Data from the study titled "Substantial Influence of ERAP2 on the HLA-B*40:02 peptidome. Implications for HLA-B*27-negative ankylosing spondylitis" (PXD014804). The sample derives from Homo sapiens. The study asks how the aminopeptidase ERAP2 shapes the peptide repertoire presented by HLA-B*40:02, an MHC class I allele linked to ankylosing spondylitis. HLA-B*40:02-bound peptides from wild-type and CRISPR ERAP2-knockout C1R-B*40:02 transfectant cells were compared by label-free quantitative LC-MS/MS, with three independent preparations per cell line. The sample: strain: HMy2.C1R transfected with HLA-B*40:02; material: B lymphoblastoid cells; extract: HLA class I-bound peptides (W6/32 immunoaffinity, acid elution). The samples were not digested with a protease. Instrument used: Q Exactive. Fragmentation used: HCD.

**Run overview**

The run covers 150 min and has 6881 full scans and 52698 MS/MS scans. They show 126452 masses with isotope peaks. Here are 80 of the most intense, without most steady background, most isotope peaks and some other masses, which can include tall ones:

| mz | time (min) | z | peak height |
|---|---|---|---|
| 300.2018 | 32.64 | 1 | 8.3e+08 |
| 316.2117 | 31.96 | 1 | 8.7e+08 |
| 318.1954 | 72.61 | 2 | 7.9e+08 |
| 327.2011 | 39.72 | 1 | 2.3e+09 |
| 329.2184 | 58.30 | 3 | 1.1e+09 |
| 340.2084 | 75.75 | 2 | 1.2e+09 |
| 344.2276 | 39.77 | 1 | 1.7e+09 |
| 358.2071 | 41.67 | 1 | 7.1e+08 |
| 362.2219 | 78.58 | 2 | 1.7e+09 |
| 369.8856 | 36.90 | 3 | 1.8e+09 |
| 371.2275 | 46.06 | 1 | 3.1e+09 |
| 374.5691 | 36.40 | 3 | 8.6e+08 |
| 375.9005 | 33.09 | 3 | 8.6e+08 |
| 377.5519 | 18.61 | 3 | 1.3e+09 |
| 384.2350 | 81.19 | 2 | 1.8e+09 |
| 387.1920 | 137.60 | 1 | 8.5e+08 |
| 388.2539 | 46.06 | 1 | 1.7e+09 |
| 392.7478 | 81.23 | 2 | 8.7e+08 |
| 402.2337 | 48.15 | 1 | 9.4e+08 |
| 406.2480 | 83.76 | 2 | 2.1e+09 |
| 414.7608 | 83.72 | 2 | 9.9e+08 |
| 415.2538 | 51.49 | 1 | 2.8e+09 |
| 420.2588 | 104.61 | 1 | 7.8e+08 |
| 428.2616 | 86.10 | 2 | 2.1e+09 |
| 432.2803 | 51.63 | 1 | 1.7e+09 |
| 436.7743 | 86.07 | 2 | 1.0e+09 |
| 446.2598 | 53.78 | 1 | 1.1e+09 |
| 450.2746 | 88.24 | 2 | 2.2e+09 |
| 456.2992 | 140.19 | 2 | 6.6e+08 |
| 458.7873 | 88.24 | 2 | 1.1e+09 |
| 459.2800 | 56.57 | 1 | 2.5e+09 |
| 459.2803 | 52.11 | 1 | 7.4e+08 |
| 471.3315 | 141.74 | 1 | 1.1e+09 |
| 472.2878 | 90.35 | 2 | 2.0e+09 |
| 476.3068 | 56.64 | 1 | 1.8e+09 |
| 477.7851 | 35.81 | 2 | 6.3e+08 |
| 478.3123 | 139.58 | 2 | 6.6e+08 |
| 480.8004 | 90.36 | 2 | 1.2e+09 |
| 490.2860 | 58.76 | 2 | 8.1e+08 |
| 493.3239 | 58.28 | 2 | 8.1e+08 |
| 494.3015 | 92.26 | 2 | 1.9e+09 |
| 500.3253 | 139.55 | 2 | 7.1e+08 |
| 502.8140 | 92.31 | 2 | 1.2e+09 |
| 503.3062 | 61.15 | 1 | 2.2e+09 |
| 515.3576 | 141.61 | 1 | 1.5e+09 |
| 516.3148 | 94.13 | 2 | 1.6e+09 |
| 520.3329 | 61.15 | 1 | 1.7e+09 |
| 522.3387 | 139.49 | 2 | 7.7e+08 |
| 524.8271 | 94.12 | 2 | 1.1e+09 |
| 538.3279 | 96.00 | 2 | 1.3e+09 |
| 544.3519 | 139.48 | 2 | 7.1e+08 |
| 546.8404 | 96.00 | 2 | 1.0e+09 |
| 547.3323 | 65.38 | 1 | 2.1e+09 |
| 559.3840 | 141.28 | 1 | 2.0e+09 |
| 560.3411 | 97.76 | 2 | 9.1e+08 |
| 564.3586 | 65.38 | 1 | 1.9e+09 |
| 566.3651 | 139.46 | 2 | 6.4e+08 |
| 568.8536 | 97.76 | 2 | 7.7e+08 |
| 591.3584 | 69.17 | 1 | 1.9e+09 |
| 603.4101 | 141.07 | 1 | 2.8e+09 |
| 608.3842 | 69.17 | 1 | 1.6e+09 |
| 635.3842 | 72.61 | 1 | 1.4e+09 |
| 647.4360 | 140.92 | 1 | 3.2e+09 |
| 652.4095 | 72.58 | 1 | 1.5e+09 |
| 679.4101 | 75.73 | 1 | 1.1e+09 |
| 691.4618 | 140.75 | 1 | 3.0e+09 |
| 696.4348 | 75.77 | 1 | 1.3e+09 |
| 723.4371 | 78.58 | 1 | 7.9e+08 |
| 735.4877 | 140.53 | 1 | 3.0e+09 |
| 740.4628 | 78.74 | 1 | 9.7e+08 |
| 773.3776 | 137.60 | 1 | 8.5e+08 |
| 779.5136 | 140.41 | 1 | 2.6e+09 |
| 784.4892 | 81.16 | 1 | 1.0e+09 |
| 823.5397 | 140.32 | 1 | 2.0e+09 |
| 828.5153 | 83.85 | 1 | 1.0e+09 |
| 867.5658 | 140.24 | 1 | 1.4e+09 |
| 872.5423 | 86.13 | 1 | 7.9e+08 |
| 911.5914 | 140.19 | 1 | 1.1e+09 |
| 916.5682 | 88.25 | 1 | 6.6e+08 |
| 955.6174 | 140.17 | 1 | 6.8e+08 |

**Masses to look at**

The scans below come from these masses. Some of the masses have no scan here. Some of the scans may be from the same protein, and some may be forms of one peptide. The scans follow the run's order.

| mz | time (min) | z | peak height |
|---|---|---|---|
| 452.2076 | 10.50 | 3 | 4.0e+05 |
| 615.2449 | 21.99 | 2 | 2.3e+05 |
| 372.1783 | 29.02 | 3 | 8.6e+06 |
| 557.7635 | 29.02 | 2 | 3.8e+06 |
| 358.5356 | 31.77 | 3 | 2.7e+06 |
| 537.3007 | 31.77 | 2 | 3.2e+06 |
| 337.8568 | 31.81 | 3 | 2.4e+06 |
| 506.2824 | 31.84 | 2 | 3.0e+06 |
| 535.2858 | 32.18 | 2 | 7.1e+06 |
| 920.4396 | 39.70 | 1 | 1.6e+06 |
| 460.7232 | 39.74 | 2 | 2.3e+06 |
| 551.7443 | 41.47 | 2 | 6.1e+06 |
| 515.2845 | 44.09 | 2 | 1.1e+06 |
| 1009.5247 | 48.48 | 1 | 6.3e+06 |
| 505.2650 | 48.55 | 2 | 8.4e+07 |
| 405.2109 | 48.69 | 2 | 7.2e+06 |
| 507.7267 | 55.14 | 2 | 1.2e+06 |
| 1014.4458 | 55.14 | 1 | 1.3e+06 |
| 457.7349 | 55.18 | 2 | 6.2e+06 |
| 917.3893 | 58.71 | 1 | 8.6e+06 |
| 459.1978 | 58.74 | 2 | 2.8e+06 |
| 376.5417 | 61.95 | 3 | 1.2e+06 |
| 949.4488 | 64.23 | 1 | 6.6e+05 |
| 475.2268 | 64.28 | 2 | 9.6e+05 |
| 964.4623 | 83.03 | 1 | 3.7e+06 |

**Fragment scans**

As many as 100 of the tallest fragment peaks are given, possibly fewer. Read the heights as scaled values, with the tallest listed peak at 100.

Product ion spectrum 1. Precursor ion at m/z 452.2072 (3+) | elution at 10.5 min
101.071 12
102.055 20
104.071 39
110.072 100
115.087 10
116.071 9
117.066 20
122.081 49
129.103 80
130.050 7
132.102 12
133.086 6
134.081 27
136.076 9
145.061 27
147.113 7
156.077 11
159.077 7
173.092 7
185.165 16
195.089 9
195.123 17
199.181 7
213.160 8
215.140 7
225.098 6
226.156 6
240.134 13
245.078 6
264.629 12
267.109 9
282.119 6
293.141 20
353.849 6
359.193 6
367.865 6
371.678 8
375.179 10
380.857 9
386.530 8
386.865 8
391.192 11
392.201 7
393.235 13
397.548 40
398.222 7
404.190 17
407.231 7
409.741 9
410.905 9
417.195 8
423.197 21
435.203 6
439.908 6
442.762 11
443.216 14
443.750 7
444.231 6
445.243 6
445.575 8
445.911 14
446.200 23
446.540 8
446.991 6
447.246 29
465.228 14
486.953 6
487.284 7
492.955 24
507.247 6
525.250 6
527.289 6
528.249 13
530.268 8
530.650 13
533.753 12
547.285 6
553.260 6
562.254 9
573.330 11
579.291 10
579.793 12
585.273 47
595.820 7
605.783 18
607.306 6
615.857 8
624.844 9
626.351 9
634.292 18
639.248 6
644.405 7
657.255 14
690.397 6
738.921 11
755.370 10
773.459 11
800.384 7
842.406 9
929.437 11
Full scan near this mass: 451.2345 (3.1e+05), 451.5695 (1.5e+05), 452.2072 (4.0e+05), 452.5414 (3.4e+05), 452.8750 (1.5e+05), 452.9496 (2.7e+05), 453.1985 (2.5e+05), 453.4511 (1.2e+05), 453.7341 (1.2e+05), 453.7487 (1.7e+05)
Peptide: SGSGHSSGLGHRES (0.99)
Source protein: Hornerin (HRNR, Q86YZ3), a common contaminant
Assignments: 102.055 immonium E | 110.072 immonium H | 117.066 a2 | 145.061 b2 | 264.629 y4 2+ | 282.119 internal-SGH | 293.141 y5 2+ | 375.179 y11 3+ | 391.192 y3 | 404.190 y12 3+ | 423.197 y13 3+ | 446.200 parent-H2O 3+ | 446.540 parent-NH3 3+ | 465.228 y9 2+ | 525.250 y10-NH3 2+ | 528.249 y4 | 533.753 y10 2+ | 553.260 y11-H2O 2+ | 585.273 y5 | 605.783 y12 2+ | 634.292 y13 2+ | 639.248 b8-H2O | 657.255 b8 | 755.370 y7 | 842.406 y8 | 929.437 y9

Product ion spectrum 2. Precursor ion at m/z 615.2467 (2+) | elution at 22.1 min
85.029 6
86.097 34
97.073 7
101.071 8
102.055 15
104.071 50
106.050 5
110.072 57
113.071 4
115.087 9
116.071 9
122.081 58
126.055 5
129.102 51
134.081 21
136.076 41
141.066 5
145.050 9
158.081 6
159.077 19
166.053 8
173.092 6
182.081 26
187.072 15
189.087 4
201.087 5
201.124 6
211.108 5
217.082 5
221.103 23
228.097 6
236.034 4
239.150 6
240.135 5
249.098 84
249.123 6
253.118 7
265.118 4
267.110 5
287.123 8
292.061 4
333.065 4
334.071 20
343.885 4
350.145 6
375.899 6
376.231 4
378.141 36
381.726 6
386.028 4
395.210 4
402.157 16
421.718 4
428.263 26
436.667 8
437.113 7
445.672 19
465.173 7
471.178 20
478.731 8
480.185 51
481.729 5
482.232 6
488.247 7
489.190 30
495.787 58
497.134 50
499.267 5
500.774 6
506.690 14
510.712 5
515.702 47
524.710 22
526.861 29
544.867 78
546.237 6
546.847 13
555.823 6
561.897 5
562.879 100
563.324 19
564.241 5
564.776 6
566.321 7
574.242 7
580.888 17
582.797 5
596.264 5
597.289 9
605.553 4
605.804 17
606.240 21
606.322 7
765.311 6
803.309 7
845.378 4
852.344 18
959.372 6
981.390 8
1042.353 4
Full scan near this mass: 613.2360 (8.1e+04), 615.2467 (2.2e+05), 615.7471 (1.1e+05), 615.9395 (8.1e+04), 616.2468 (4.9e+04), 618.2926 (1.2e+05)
Peptide: [-17.0265]-QHESGSGHSSAY (0.99)
Source protein: Hornerin (HRNR, Q86YZ3), a common contaminant
Assignments: 101.071 immonium Q | 102.055 immonium E | 110.072 immonium H | 136.076 immonium Y | 182.081 y1 | 221.103 a2 | 249.098 b2 | 253.118 y2 | 350.145 a3 | 378.141 b3 | 402.157 b8 2+ | 436.667 b9-H2O 2+ | 445.672 b9 2+ | 465.173 b4 | 480.185 b10-H2O 2+ | 489.190 b10 2+ | 515.702 b11-H2O 2+ | 524.710 b11 2+ | 564.241 y5 | 606.240 parent-H2O 2+ | 765.311 y8 | 803.309 b8 | 852.344 y9 | 981.390 y10

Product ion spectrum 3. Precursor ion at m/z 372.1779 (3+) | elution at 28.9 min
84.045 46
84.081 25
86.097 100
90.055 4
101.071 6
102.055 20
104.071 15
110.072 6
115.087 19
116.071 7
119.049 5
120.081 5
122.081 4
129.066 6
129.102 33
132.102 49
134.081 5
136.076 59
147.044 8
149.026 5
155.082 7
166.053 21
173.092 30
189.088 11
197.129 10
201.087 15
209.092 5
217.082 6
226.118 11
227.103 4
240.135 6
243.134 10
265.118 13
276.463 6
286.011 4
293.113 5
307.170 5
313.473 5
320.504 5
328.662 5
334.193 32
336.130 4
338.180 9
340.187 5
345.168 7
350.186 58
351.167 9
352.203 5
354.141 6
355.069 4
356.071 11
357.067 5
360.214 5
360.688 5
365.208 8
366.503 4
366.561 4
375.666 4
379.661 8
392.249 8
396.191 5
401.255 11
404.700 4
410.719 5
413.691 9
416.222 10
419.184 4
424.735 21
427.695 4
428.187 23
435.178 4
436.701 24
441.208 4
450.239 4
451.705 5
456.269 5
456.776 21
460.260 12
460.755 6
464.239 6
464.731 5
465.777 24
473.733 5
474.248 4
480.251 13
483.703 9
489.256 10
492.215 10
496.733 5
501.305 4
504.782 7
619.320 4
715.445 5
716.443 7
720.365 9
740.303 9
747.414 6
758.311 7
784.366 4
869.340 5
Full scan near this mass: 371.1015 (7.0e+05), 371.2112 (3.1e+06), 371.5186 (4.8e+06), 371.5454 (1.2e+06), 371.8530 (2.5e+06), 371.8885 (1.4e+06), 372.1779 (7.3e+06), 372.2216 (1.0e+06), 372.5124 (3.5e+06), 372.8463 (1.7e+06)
Peptide: SEHM[+15.9949]KEPQL (0.99)
Source protein: Centrosomal protein of 164 kDa (CEP164, Q9UPV0)
Assignments: 84.045 immonium E-H2O | 84.081 immonium K-NH3 | 86.097 immonium L/I | 101.071 immonium Q | 102.055 immonium E | 110.072 immonium H | 132.102 y1 | 189.088 a2 | 217.082 b2 | 243.134 y2-NH3 | 336.130 b3-H2O | 340.187 y3-NH3 | 354.141 b3 | 366.503 parent-NH3 3+ | 379.661 b6 2+ | 419.184 b7-H2O 2+ | 428.187 b7 2+ | 441.208 y7-NH3 2+ | 483.703 b8-NH3 2+ | 492.215 b8 2+ | 740.303 b6-H2O | 758.311 b6

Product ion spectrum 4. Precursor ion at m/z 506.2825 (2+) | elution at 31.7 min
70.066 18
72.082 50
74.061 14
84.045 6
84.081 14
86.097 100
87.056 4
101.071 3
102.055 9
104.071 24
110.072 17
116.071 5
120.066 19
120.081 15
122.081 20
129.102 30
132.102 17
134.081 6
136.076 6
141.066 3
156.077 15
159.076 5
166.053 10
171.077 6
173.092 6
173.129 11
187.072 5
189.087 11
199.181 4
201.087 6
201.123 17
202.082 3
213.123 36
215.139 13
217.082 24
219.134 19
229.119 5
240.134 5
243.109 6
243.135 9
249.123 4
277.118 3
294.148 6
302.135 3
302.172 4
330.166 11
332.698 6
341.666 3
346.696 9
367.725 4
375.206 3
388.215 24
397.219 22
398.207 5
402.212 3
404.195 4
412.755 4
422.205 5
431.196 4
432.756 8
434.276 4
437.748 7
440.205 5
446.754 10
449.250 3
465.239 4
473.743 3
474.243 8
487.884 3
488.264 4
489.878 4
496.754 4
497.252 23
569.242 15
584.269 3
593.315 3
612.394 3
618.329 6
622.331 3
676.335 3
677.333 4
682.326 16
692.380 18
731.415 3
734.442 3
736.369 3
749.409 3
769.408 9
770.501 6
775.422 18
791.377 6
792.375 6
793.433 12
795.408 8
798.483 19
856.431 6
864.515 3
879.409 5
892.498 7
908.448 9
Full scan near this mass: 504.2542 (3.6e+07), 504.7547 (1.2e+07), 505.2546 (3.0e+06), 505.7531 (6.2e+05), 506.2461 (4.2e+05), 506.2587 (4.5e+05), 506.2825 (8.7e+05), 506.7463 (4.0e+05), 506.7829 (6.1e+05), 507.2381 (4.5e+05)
Peptide: GEHRLVTVT (0.99)
Source protein: Tyrosine-protein kinase JAK3 (JAK3, P52333)
Assignments: 72.082 immonium V | 74.061 immonium T | 84.045 immonium E-H2O | 86.097 immonium L/I | 102.055 y1-H2O | 110.072 immonium H | 120.066 y1 | 159.076 a2 | 187.072 b2 | 201.123 y2-H2O | 219.134 y2 | 302.172 y3-H2O | 346.696 b6 2+ | 388.215 b7-H2O 2+ | 397.219 b7 2+ | 437.748 b8-H2O 2+ | 446.754 b8 2+ | 593.315 b5 | 692.380 b6 | 775.422 b7-H2O | 793.433 b7 | 892.498 b8

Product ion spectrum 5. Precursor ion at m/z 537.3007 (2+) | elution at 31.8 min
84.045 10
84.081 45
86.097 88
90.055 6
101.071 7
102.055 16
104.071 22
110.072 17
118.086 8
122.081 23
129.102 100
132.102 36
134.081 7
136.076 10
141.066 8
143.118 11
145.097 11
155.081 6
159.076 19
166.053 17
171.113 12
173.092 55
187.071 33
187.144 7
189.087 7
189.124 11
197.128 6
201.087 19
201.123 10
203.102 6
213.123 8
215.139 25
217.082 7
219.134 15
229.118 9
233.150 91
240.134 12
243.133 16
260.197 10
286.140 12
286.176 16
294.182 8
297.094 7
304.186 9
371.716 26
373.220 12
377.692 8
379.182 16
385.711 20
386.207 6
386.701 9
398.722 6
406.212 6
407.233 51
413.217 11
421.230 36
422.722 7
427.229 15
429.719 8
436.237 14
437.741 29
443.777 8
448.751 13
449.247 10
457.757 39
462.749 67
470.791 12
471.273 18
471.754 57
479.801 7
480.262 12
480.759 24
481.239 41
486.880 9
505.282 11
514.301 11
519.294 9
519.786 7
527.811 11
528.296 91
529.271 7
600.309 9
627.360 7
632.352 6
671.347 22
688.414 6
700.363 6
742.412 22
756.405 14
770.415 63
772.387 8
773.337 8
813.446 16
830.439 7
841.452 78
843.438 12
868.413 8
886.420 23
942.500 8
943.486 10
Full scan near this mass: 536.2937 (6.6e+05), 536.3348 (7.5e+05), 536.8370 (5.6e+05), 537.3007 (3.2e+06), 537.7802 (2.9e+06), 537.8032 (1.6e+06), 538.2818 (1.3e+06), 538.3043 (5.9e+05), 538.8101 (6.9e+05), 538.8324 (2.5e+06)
Peptide: GERKEAVATL (0.99)
Source protein: Centrosomal protein of 164 kDa (CEP164, Q9UPV0)
Assignments: 84.045 immonium E-H2O | 84.081 immonium K-NH3 | 86.097 immonium L/I | 102.055 immonium E | 132.102 y1 | 143.118 internal-AV-CO | 145.097 internal-AT-CO | 155.081 internal-AT-H2O | 159.076 a2 | 171.113 internal-AV | 173.092 internal-AT | 187.071 b2 | 201.087 internal-EA | 215.139 y2-H2O | 233.150 y2 | 286.176 y3-H2O | 304.186 y3 | 385.711 b7 2+ | 421.230 b8 2+ | 462.749 b9-H2O 2+ | 471.754 b9 2+ | 528.296 parent-H2O 2+ | 600.309 b5 | 671.347 b6 | 770.415 b7 | 841.452 b8 | 942.500 b9

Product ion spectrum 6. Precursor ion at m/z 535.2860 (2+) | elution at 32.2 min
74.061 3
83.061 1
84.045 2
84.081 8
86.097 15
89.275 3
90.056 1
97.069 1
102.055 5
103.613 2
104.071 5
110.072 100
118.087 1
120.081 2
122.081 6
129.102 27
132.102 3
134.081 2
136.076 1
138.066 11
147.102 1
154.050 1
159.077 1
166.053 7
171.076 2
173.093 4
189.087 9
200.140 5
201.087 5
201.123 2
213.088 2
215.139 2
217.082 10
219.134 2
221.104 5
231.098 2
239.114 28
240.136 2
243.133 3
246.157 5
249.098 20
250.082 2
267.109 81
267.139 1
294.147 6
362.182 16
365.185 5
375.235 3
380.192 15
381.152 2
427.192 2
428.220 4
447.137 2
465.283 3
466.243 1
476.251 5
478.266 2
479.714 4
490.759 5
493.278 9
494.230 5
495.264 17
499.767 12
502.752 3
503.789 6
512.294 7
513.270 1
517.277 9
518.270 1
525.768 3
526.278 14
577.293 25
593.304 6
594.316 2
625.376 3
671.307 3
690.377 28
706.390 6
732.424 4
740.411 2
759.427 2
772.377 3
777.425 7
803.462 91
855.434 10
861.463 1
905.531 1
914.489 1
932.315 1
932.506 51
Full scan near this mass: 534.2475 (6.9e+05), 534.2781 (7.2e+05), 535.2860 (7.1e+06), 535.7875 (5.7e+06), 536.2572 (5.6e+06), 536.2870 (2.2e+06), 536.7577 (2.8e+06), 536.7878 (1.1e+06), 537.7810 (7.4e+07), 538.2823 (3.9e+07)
Peptide: HELITTERA (0.99)
Source protein: Protein CBFA2T3 (CBFA2T3, O75081)
Assignments: 74.061 immonium T | 84.045 immonium E-H2O | 86.097 immonium L/I | 90.056 y1 | 102.055 immonium E | 110.072 immonium H | 213.088 internal-TE-H2O | 215.139 internal-IT | 231.098 internal-TE | 239.114 a2 | 243.133 internal-EL | 246.157 y2 | 249.098 b2-H2O | 267.109 b2 | 362.182 b3-H2O | 380.192 b3 | 465.283 a4 | 476.251 y4 | 490.759 b8 2+ | 493.278 b4 | 526.278 parent-H2O 2+ | 577.293 y5 | 690.377 y6 | 803.462 y7 | 914.489 y8-H2O | 932.506 y8
Likely also present: SEDDIHRSI [z=2] - 132.102 y1 | 217.082 b2 | 219.134 y2 | 375.235 y3 | 447.137 b4 | 512.294 y4 | 625.376 y5 | 855.434 y7

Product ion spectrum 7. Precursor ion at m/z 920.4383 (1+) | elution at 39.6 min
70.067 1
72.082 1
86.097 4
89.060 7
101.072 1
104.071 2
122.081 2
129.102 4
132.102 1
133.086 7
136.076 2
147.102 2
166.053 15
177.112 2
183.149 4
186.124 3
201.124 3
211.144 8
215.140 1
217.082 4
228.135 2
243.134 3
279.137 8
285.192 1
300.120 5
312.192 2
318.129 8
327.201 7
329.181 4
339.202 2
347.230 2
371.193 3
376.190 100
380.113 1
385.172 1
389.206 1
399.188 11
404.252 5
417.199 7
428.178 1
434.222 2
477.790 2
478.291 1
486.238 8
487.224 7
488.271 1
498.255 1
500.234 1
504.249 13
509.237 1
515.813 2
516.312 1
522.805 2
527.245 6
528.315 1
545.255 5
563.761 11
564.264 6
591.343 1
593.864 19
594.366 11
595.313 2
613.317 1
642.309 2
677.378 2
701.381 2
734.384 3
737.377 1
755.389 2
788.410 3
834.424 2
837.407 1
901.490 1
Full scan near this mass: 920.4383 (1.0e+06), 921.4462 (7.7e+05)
Peptide: SETVQPIM[+15.9949] (0.99)
Source protein: COP9 signalosome complex subunit 8 (COPS8, Q99627)
Assignments: 70.067 immonium P | 72.082 immonium V | 86.097 immonium L/I | 101.072 immonium Q | 166.053 y1 | 183.149 internal-PI-CO | 201.124 internal-TV | 211.144 internal-PI | 215.140 y2-CH4SO | 217.082 b2 | 228.135 internal-VQ | 279.137 y2 | 312.192 y3-CH4SO | 318.129 b3 | 329.181 internal-TVQ | 339.202 internal-QPI | 376.190 y3 | 389.206 a4 | 399.188 b4-H2O | 417.199 b4 | 486.238 y4-H2O | 487.224 y4-NH3 | 504.249 y4 | 527.245 b5-H2O | 545.255 b5 | 642.309 b6 | 737.377 b7-H2O | 755.389 b7

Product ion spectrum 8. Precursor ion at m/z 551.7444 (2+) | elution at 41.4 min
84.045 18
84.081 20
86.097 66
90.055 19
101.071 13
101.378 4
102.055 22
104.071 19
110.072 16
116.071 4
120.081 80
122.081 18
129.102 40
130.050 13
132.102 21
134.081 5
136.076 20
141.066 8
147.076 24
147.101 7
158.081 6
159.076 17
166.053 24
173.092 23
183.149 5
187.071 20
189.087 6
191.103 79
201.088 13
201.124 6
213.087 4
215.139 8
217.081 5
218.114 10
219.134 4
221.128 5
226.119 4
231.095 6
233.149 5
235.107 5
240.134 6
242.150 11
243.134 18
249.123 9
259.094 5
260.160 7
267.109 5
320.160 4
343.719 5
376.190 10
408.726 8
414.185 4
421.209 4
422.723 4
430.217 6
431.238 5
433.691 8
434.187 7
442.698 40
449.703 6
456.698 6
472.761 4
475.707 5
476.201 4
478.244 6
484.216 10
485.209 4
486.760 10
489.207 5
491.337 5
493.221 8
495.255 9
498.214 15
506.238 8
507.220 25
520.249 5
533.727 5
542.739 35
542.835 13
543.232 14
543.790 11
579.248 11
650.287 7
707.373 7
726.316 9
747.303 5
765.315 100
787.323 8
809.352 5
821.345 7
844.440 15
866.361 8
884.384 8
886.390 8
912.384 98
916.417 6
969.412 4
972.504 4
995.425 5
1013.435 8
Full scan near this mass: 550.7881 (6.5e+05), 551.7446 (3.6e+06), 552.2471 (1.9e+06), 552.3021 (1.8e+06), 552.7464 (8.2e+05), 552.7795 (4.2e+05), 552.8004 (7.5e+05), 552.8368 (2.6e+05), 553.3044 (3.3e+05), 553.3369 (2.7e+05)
Peptide: GEYRGSDFTA (0.99)
Source protein: Mitochondrial import receptor subunit TOM40 homolog (TOMM40, O96008)
Assignments: 84.045 immonium E-H2O | 90.055 y1 | 102.055 immonium E | 120.081 immonium F | 136.076 immonium Y | 159.076 a2 | 173.092 y2-H2O | 187.071 b2 | 191.103 y2 | 221.128 internal-FT-CO | 249.123 internal-FT | 320.160 y3-H2O | 449.703 y8-H2O 2+ | 456.698 b8 2+ | 478.244 a4 | 489.207 b4-NH3 | 498.214 b9-H2O 2+ | 506.238 b4 | 507.220 b9 2+ | 542.739 parent-H2O 2+ | 543.232 parent-NH3 2+ | 579.248 y6-H2O | 650.287 b6 | 747.303 b7-H2O | 765.315 b7 | 884.384 a8 | 912.384 b8 | 916.417 y8 | 995.425 b9-H2O | 1013.435 b9

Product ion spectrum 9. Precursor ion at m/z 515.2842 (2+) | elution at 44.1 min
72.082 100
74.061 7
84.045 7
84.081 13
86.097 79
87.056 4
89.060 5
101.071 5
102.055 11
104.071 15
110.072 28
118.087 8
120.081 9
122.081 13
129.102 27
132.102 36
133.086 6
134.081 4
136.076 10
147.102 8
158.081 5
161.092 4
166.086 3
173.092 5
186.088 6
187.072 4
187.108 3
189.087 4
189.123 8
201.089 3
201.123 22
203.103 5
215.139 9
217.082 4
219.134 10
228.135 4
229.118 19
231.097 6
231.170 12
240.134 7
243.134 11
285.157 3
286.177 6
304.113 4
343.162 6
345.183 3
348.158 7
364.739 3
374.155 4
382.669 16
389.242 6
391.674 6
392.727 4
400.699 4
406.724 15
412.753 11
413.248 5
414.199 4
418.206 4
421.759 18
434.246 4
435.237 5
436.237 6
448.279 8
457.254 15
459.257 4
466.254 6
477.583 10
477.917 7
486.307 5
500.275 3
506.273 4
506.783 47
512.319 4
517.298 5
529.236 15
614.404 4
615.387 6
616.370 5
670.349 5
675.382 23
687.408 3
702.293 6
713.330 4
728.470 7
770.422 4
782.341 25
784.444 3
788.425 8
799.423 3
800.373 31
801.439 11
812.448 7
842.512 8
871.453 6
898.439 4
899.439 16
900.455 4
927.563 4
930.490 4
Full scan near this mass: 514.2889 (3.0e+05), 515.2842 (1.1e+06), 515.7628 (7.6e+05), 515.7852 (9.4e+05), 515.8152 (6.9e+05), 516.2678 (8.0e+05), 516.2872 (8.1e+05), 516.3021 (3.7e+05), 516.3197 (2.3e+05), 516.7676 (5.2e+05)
Peptide: VENAVQKEL (0.99)
Source protein: Importin-5 (IPO5, O00410)
Assignments: 72.082 immonium V | 84.045 immonium E-H2O | 84.081 immonium K-NH3 | 86.097 immonium L/I | 87.056 immonium N | 101.071 immonium Q | 102.055 immonium E | 132.102 y1 | 201.123 a2 | 229.118 b2 | 243.134 y2-H2O | 285.157 internal-NAV | 343.162 b3 | 389.242 y3 | 414.199 b4 | 500.275 y4-NH3 | 506.273 parent-H2O 2+ | 517.298 y4 | 616.370 y5 | 687.408 y6 | 801.439 y7 | 930.490 y8

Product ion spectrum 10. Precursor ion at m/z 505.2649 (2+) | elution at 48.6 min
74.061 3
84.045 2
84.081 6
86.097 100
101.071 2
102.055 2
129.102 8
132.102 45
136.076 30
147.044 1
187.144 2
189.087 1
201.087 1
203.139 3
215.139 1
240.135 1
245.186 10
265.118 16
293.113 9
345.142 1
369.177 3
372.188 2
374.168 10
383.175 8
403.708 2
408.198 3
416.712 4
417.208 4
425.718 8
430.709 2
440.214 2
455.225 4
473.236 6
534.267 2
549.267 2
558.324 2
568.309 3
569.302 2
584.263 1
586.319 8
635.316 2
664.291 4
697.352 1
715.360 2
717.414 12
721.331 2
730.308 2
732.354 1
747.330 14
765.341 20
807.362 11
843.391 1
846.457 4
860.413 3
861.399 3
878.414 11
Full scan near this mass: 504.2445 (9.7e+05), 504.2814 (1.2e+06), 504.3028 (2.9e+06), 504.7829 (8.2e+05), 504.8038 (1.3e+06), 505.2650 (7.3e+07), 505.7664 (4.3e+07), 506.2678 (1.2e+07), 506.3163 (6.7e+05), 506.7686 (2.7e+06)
Peptide: YEKQDTLL (0.99)
Source protein: Dolichyl-diphosphooligosaccharide--protein glycosyltransferase subunit STT3A (STT3A, P46977)
Assignments: 74.061 immonium T | 84.045 immonium E-H2O | 84.081 immonium K-NH3 | 86.097 immonium L/I | 101.071 immonium Q | 102.055 immonium E | 132.102 y1 | 136.076 immonium Y | 187.144 internal-TL-CO | 215.139 internal-TL | 245.186 y2 | 265.118 a2 | 293.113 b2 | 345.142 internal-QDT | 372.188 internal-KQD | 374.168 b6-H2O 2+ | 383.175 b6 2+ | 430.709 b7-H2O 2+ | 473.236 internal-KQDT | 549.267 b4 | 664.291 b5 | 717.414 y6 | 747.330 b6-H2O | 765.341 b6 | 846.457 y7 | 860.413 b7-H2O | 861.399 b7-NH3

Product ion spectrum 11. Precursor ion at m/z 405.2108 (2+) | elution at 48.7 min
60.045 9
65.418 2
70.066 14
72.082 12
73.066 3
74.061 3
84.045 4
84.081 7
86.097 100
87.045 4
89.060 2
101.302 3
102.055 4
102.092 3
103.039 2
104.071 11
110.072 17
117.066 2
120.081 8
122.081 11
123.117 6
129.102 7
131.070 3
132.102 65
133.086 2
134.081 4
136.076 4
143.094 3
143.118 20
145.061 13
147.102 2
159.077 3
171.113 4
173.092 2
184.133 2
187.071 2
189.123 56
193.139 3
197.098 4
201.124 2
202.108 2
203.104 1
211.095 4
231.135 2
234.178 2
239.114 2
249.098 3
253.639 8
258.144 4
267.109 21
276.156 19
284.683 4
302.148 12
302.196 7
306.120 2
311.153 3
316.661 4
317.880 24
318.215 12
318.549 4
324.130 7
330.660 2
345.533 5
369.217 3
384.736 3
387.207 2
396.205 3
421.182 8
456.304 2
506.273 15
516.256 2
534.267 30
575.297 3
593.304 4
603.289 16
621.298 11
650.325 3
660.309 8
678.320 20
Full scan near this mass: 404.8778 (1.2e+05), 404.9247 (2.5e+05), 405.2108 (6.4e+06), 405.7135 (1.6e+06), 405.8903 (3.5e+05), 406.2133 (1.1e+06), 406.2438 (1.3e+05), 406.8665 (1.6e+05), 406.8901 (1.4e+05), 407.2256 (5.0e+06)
Peptide: HEGPISGL (0.99)
Source protein: Periodic tryptophan protein 2 homolog (PWP2, Q15269)
Assignments: 60.045 immonium S | 70.066 immonium P | 84.045 immonium E-H2O | 86.097 immonium L/I | 102.055 immonium E | 110.072 immonium H | 117.066 internal-SG-CO | 132.102 y1 | 145.061 internal-SG | 159.077 internal-EG-CO | 171.113 y2-H2O | 187.071 internal-EG | 189.123 y2 | 201.124 internal-IS | 211.095 b4 2+ | 239.114 a2 | 249.098 b2-H2O | 258.144 y3-H2O | 267.109 b2 | 276.156 y3 | 302.148 b6-H2O 2+ | 306.120 b3-H2O | 311.153 b6 2+ | 324.130 b3 | 330.660 b7-H2O 2+ | 396.205 parent-H2O 2+ | 421.182 b4 | 506.273 a5 | 516.256 b5-H2O | 534.267 b5 | 593.304 a6 | 603.289 b6-H2O | 621.298 b6 | 650.325 a7 | 660.309 b7-H2O | 678.320 b7

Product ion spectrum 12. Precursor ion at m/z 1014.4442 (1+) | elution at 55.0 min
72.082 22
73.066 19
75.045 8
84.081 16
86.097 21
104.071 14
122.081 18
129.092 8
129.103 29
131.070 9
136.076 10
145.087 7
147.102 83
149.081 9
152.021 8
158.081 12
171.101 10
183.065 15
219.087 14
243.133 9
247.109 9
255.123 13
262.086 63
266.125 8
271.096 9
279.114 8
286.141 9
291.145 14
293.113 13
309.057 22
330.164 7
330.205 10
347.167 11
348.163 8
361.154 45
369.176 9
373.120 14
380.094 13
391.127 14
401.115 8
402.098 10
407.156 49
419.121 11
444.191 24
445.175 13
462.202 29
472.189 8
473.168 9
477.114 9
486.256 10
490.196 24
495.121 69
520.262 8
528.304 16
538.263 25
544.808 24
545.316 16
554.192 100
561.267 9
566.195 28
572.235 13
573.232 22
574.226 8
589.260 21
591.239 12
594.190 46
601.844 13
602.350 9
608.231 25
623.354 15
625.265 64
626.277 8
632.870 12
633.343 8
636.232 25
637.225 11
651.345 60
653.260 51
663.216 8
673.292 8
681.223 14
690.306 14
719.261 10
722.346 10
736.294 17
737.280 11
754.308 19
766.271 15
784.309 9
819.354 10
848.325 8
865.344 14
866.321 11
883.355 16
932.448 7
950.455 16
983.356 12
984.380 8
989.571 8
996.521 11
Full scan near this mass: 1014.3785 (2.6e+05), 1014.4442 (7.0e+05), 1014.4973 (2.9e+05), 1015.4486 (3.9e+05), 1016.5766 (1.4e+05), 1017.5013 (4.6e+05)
Peptide: YENM[+15.9949]VTEI (0.99)
Source protein: UV excision repair protein RAD23 homolog B (RAD23B, P54727)
Assignments: 72.082 immonium V | 86.097 immonium L/I | 136.076 immonium Y | 243.133 y2-H2O | 293.113 b2 | 330.164 internal-VTE | 361.154 internal-NM[+15.9949]V | 373.120 internal-ENM[+15.9949]-H2O | 391.127 internal-ENM[+15.9949] | 407.156 b3 | 462.202 internal-NM[+15.9949]VT | 490.196 b4-CH4SO | 554.192 b4 | 589.260 b5-CH4SO | 625.265 a5 | 636.232 b5-NH3 | 653.260 b5 | 690.306 b6-CH4SO | 736.294 b6-H2O | 737.280 b6-NH3 | 754.308 b6 | 819.354 b7-CH4SO | 865.344 b7-H2O | 866.321 b7-NH3 | 883.355 b7

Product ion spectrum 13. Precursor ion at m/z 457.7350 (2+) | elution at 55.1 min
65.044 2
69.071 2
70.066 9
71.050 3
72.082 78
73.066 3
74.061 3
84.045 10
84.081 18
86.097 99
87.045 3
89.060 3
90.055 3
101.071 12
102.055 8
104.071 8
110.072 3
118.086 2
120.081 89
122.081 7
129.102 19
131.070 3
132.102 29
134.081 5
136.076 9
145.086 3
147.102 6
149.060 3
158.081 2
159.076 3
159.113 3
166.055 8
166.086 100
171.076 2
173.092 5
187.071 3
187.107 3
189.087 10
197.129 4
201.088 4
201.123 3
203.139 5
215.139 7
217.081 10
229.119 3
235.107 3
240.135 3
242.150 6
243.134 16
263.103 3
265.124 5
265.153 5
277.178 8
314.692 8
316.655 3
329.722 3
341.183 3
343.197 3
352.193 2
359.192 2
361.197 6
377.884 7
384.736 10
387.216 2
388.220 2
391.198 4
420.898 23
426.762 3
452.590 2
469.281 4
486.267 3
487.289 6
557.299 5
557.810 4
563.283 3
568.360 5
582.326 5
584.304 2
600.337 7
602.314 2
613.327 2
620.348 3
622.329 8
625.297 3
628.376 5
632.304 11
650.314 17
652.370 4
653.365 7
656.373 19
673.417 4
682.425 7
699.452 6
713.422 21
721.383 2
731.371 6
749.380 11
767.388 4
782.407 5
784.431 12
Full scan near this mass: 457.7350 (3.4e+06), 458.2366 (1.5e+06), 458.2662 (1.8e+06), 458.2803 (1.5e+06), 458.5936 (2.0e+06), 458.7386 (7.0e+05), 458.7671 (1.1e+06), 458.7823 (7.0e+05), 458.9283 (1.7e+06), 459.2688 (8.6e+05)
Peptide: FDKTASVF (0.90); FDAKTSVF (0.05)
More than one sequence is compatible with the scan.
Source protein: THO complex subunit 3 (THOC3, Q96J01)
Assignments for the leading candidate: 72.082 immonium V | 74.061 immonium T | 84.081 immonium K-NH3 | 120.081 immonium F | 166.086 y1 | 235.107 a2 | 263.103 b2 | 265.153 y2 | 316.655 b6-H2O 2+ | 352.193 y3 | 359.192 internal-TASV | 388.220 internal-KTAS | 391.198 b3 | 563.283 b5 | 632.304 b6-H2O | 650.314 b6 | 652.370 y6 | 731.371 b7-H2O | 749.380 b7 | 767.388 y7

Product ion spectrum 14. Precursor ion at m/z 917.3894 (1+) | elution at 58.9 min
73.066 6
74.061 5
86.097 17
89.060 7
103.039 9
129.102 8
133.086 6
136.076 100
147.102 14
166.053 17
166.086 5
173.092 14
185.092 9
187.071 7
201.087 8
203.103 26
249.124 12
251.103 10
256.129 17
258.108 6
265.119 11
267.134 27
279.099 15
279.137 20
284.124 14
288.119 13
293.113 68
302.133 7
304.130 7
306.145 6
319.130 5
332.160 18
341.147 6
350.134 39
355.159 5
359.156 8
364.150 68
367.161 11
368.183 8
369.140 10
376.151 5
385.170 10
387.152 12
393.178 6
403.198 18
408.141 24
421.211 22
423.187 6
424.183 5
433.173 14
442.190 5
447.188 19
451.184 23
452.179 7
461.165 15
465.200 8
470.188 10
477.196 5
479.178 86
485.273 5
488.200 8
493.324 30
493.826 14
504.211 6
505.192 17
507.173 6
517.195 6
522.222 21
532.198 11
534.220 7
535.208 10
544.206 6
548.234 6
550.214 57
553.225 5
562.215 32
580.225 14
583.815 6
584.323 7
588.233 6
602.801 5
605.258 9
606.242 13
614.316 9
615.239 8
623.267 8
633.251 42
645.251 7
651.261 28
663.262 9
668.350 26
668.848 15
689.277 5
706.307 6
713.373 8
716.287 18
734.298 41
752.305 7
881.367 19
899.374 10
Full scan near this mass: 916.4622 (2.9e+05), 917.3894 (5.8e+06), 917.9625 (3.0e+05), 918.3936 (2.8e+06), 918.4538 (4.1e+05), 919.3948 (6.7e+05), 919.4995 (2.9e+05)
Peptide: ADYEATTF (0.99)
Source protein: Translocon-associated protein subunit gamma (SSR3, Q9UNL2)
Assignments: 74.061 immonium T | 136.076 immonium Y | 166.086 y1 | 187.071 b2 | 249.124 y2-H2O | 267.134 y2 | 284.124 internal-EAT-H2O | 302.133 internal-EAT | 350.134 b3 | 364.150 internal-YEA | 368.183 y3 | 408.141 internal-DYE | 421.211 y4-H2O | 451.184 a4 | 461.165 b4-H2O | 465.200 internal-YEAT | 479.178 b4 | 522.222 a5 | 550.214 b5 | 623.267 a6 | 633.251 b6-H2O | 651.261 b6 | 734.298 b7-H2O | 752.305 b7 | 899.374 parent-H2O

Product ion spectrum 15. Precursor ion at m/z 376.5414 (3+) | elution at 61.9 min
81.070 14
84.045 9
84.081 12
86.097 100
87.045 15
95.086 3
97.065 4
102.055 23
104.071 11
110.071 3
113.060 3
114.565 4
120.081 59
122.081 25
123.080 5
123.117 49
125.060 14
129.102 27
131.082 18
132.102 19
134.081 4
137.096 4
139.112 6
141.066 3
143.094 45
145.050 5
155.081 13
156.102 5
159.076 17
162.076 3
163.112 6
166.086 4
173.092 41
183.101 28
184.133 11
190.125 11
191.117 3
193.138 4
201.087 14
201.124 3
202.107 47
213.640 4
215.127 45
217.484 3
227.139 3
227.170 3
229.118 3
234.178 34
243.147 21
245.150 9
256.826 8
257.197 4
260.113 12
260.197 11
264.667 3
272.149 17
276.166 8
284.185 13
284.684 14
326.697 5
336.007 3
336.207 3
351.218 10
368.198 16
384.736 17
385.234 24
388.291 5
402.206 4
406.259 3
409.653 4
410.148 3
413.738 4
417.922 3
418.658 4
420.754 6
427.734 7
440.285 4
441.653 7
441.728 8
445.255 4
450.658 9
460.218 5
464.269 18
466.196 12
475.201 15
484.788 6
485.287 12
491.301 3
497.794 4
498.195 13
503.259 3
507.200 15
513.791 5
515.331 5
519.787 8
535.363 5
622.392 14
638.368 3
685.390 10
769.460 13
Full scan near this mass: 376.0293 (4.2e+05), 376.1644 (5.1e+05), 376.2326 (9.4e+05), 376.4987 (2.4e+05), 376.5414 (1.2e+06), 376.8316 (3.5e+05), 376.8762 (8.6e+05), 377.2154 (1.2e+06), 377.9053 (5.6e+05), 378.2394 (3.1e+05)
Peptide: AESAFSFKKL (0.99)
Source protein: COP9 signalosome complex subunit 8 (COPS8, Q99627)
Assignments: 84.045 immonium E-H2O | 84.081 immonium K-NH3 | 86.097 immonium L/I | 102.055 immonium E | 120.081 immonium F | 132.102 y1 | 173.092 a2 | 201.087 b2 | 260.197 y2 | 385.234 y6 2+ | 388.291 y3 | 420.754 y7 2+ | 464.269 y8 2+ | 491.301 internal-SFKK | 519.787 y9-H2O 2+ | 535.363 y4 | 622.392 y5 | 769.460 y6

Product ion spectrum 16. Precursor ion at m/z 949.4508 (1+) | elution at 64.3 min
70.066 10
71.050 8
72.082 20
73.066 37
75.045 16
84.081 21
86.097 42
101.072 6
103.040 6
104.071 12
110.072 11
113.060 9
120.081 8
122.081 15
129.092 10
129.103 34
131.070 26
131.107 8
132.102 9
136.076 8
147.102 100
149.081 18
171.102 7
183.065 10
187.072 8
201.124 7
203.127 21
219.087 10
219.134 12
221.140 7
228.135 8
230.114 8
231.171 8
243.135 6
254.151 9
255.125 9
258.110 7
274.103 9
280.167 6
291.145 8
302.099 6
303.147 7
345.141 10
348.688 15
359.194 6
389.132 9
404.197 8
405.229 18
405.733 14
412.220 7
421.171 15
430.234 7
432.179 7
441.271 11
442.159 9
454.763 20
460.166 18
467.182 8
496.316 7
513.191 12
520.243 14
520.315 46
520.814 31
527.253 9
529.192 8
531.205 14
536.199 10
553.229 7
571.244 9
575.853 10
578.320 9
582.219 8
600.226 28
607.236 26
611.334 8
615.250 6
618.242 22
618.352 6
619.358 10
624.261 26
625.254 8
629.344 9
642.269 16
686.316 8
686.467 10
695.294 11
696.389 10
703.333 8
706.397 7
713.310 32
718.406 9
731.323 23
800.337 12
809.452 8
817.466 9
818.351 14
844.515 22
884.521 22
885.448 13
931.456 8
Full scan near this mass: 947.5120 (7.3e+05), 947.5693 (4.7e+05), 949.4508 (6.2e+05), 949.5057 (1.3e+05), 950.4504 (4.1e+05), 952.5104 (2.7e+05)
Peptide: GEDSAASLSL (0.99)
Source protein: Centrosomal protein of 164 kDa (CEP164, Q9UPV0)
Assignments: 86.097 immonium L/I | 132.102 y1 | 187.072 b2 | 201.124 y2-H2O | 219.134 y2 | 230.114 internal-SAA | 274.103 a3 | 302.099 b3 | 345.141 internal-DSAA | 359.194 internal-ASLS | 389.132 b4 | 442.159 b5-H2O | 460.166 b5 | 513.191 b6-H2O | 531.205 b6 | 600.226 b7-H2O | 618.242 b7 | 703.333 a8 | 713.310 b8-H2O | 731.323 b8 | 800.337 b9-H2O | 818.351 b9

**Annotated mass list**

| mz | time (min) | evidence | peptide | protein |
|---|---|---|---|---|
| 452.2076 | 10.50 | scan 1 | SGSGHSSGLGHRES | HRNR, a contaminant |
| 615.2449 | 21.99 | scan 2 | [-17.0265]-QHESGSGHSSAY | HRNR, a contaminant |
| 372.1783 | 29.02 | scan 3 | SEHM[+15.9949]KEPQL | CEP164 |
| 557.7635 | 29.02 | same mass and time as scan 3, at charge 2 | SEHM[+15.9949]KEPQL | CEP164 |
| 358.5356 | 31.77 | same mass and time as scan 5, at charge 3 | GERKEAVATL | CEP164 |
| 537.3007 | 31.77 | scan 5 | GERKEAVATL | CEP164 |
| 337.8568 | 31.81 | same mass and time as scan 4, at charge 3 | GEHRLVTVT | JAK3 |
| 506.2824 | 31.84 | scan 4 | GEHRLVTVT | JAK3 |
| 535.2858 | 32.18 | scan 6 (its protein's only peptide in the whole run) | HELITTERA | CBFA2T3 (rests on one peptide) |
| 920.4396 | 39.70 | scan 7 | SETVQPIM[+15.9949] | COPS8 |
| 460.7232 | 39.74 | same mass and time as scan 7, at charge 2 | SETVQPIM[+15.9949] | COPS8 |
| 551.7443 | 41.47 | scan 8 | GEYRGSDFTA | TOMM40 |
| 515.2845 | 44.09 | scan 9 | VENAVQKEL | IPO5 |
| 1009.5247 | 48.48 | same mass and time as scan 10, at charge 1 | YEKQDTLL | STT3A |
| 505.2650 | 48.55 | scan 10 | YEKQDTLL | STT3A |
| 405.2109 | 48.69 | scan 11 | HEGPISGL | PWP2 |
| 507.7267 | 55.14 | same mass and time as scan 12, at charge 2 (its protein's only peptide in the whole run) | YENM[+15.9949]VTEI | RAD23B (rests on one peptide) |
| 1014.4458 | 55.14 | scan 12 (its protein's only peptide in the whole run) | YENM[+15.9949]VTEI | RAD23B (rests on one peptide) |
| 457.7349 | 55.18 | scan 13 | FDKTASVF | THOC3 |
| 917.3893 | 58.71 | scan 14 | ADYEATTF | SSR3 |
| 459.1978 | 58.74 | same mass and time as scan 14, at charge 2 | ADYEATTF | SSR3 |
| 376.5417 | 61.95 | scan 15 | AESAFSFKKL | COPS8 |
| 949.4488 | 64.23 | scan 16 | GEDSAASLSL | CEP164 |
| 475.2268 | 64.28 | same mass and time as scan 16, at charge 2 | GEDSAASLSL | CEP164 |
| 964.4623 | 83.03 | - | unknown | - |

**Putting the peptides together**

- Scans 1 and 2: 2 peptides of Hornerin (HRNR, Q86YZ3), a common contaminant. These scans cover residues 1042-1055 and 1286-1297 of its 2850 residues.
- Scans 3, 5 and 16: 3 peptides of Centrosomal protein of 164 kDa (CEP164, Q9UPV0). These scans cover residues 389-397, 511-520 and 757-766 of its 1460 residues.
- Scans 7 and 15: 2 peptides of COP9 signalosome complex subunit 8 (COPS8, Q99627). These scans cover residues 7-16 and 99-106 of its 209 residues.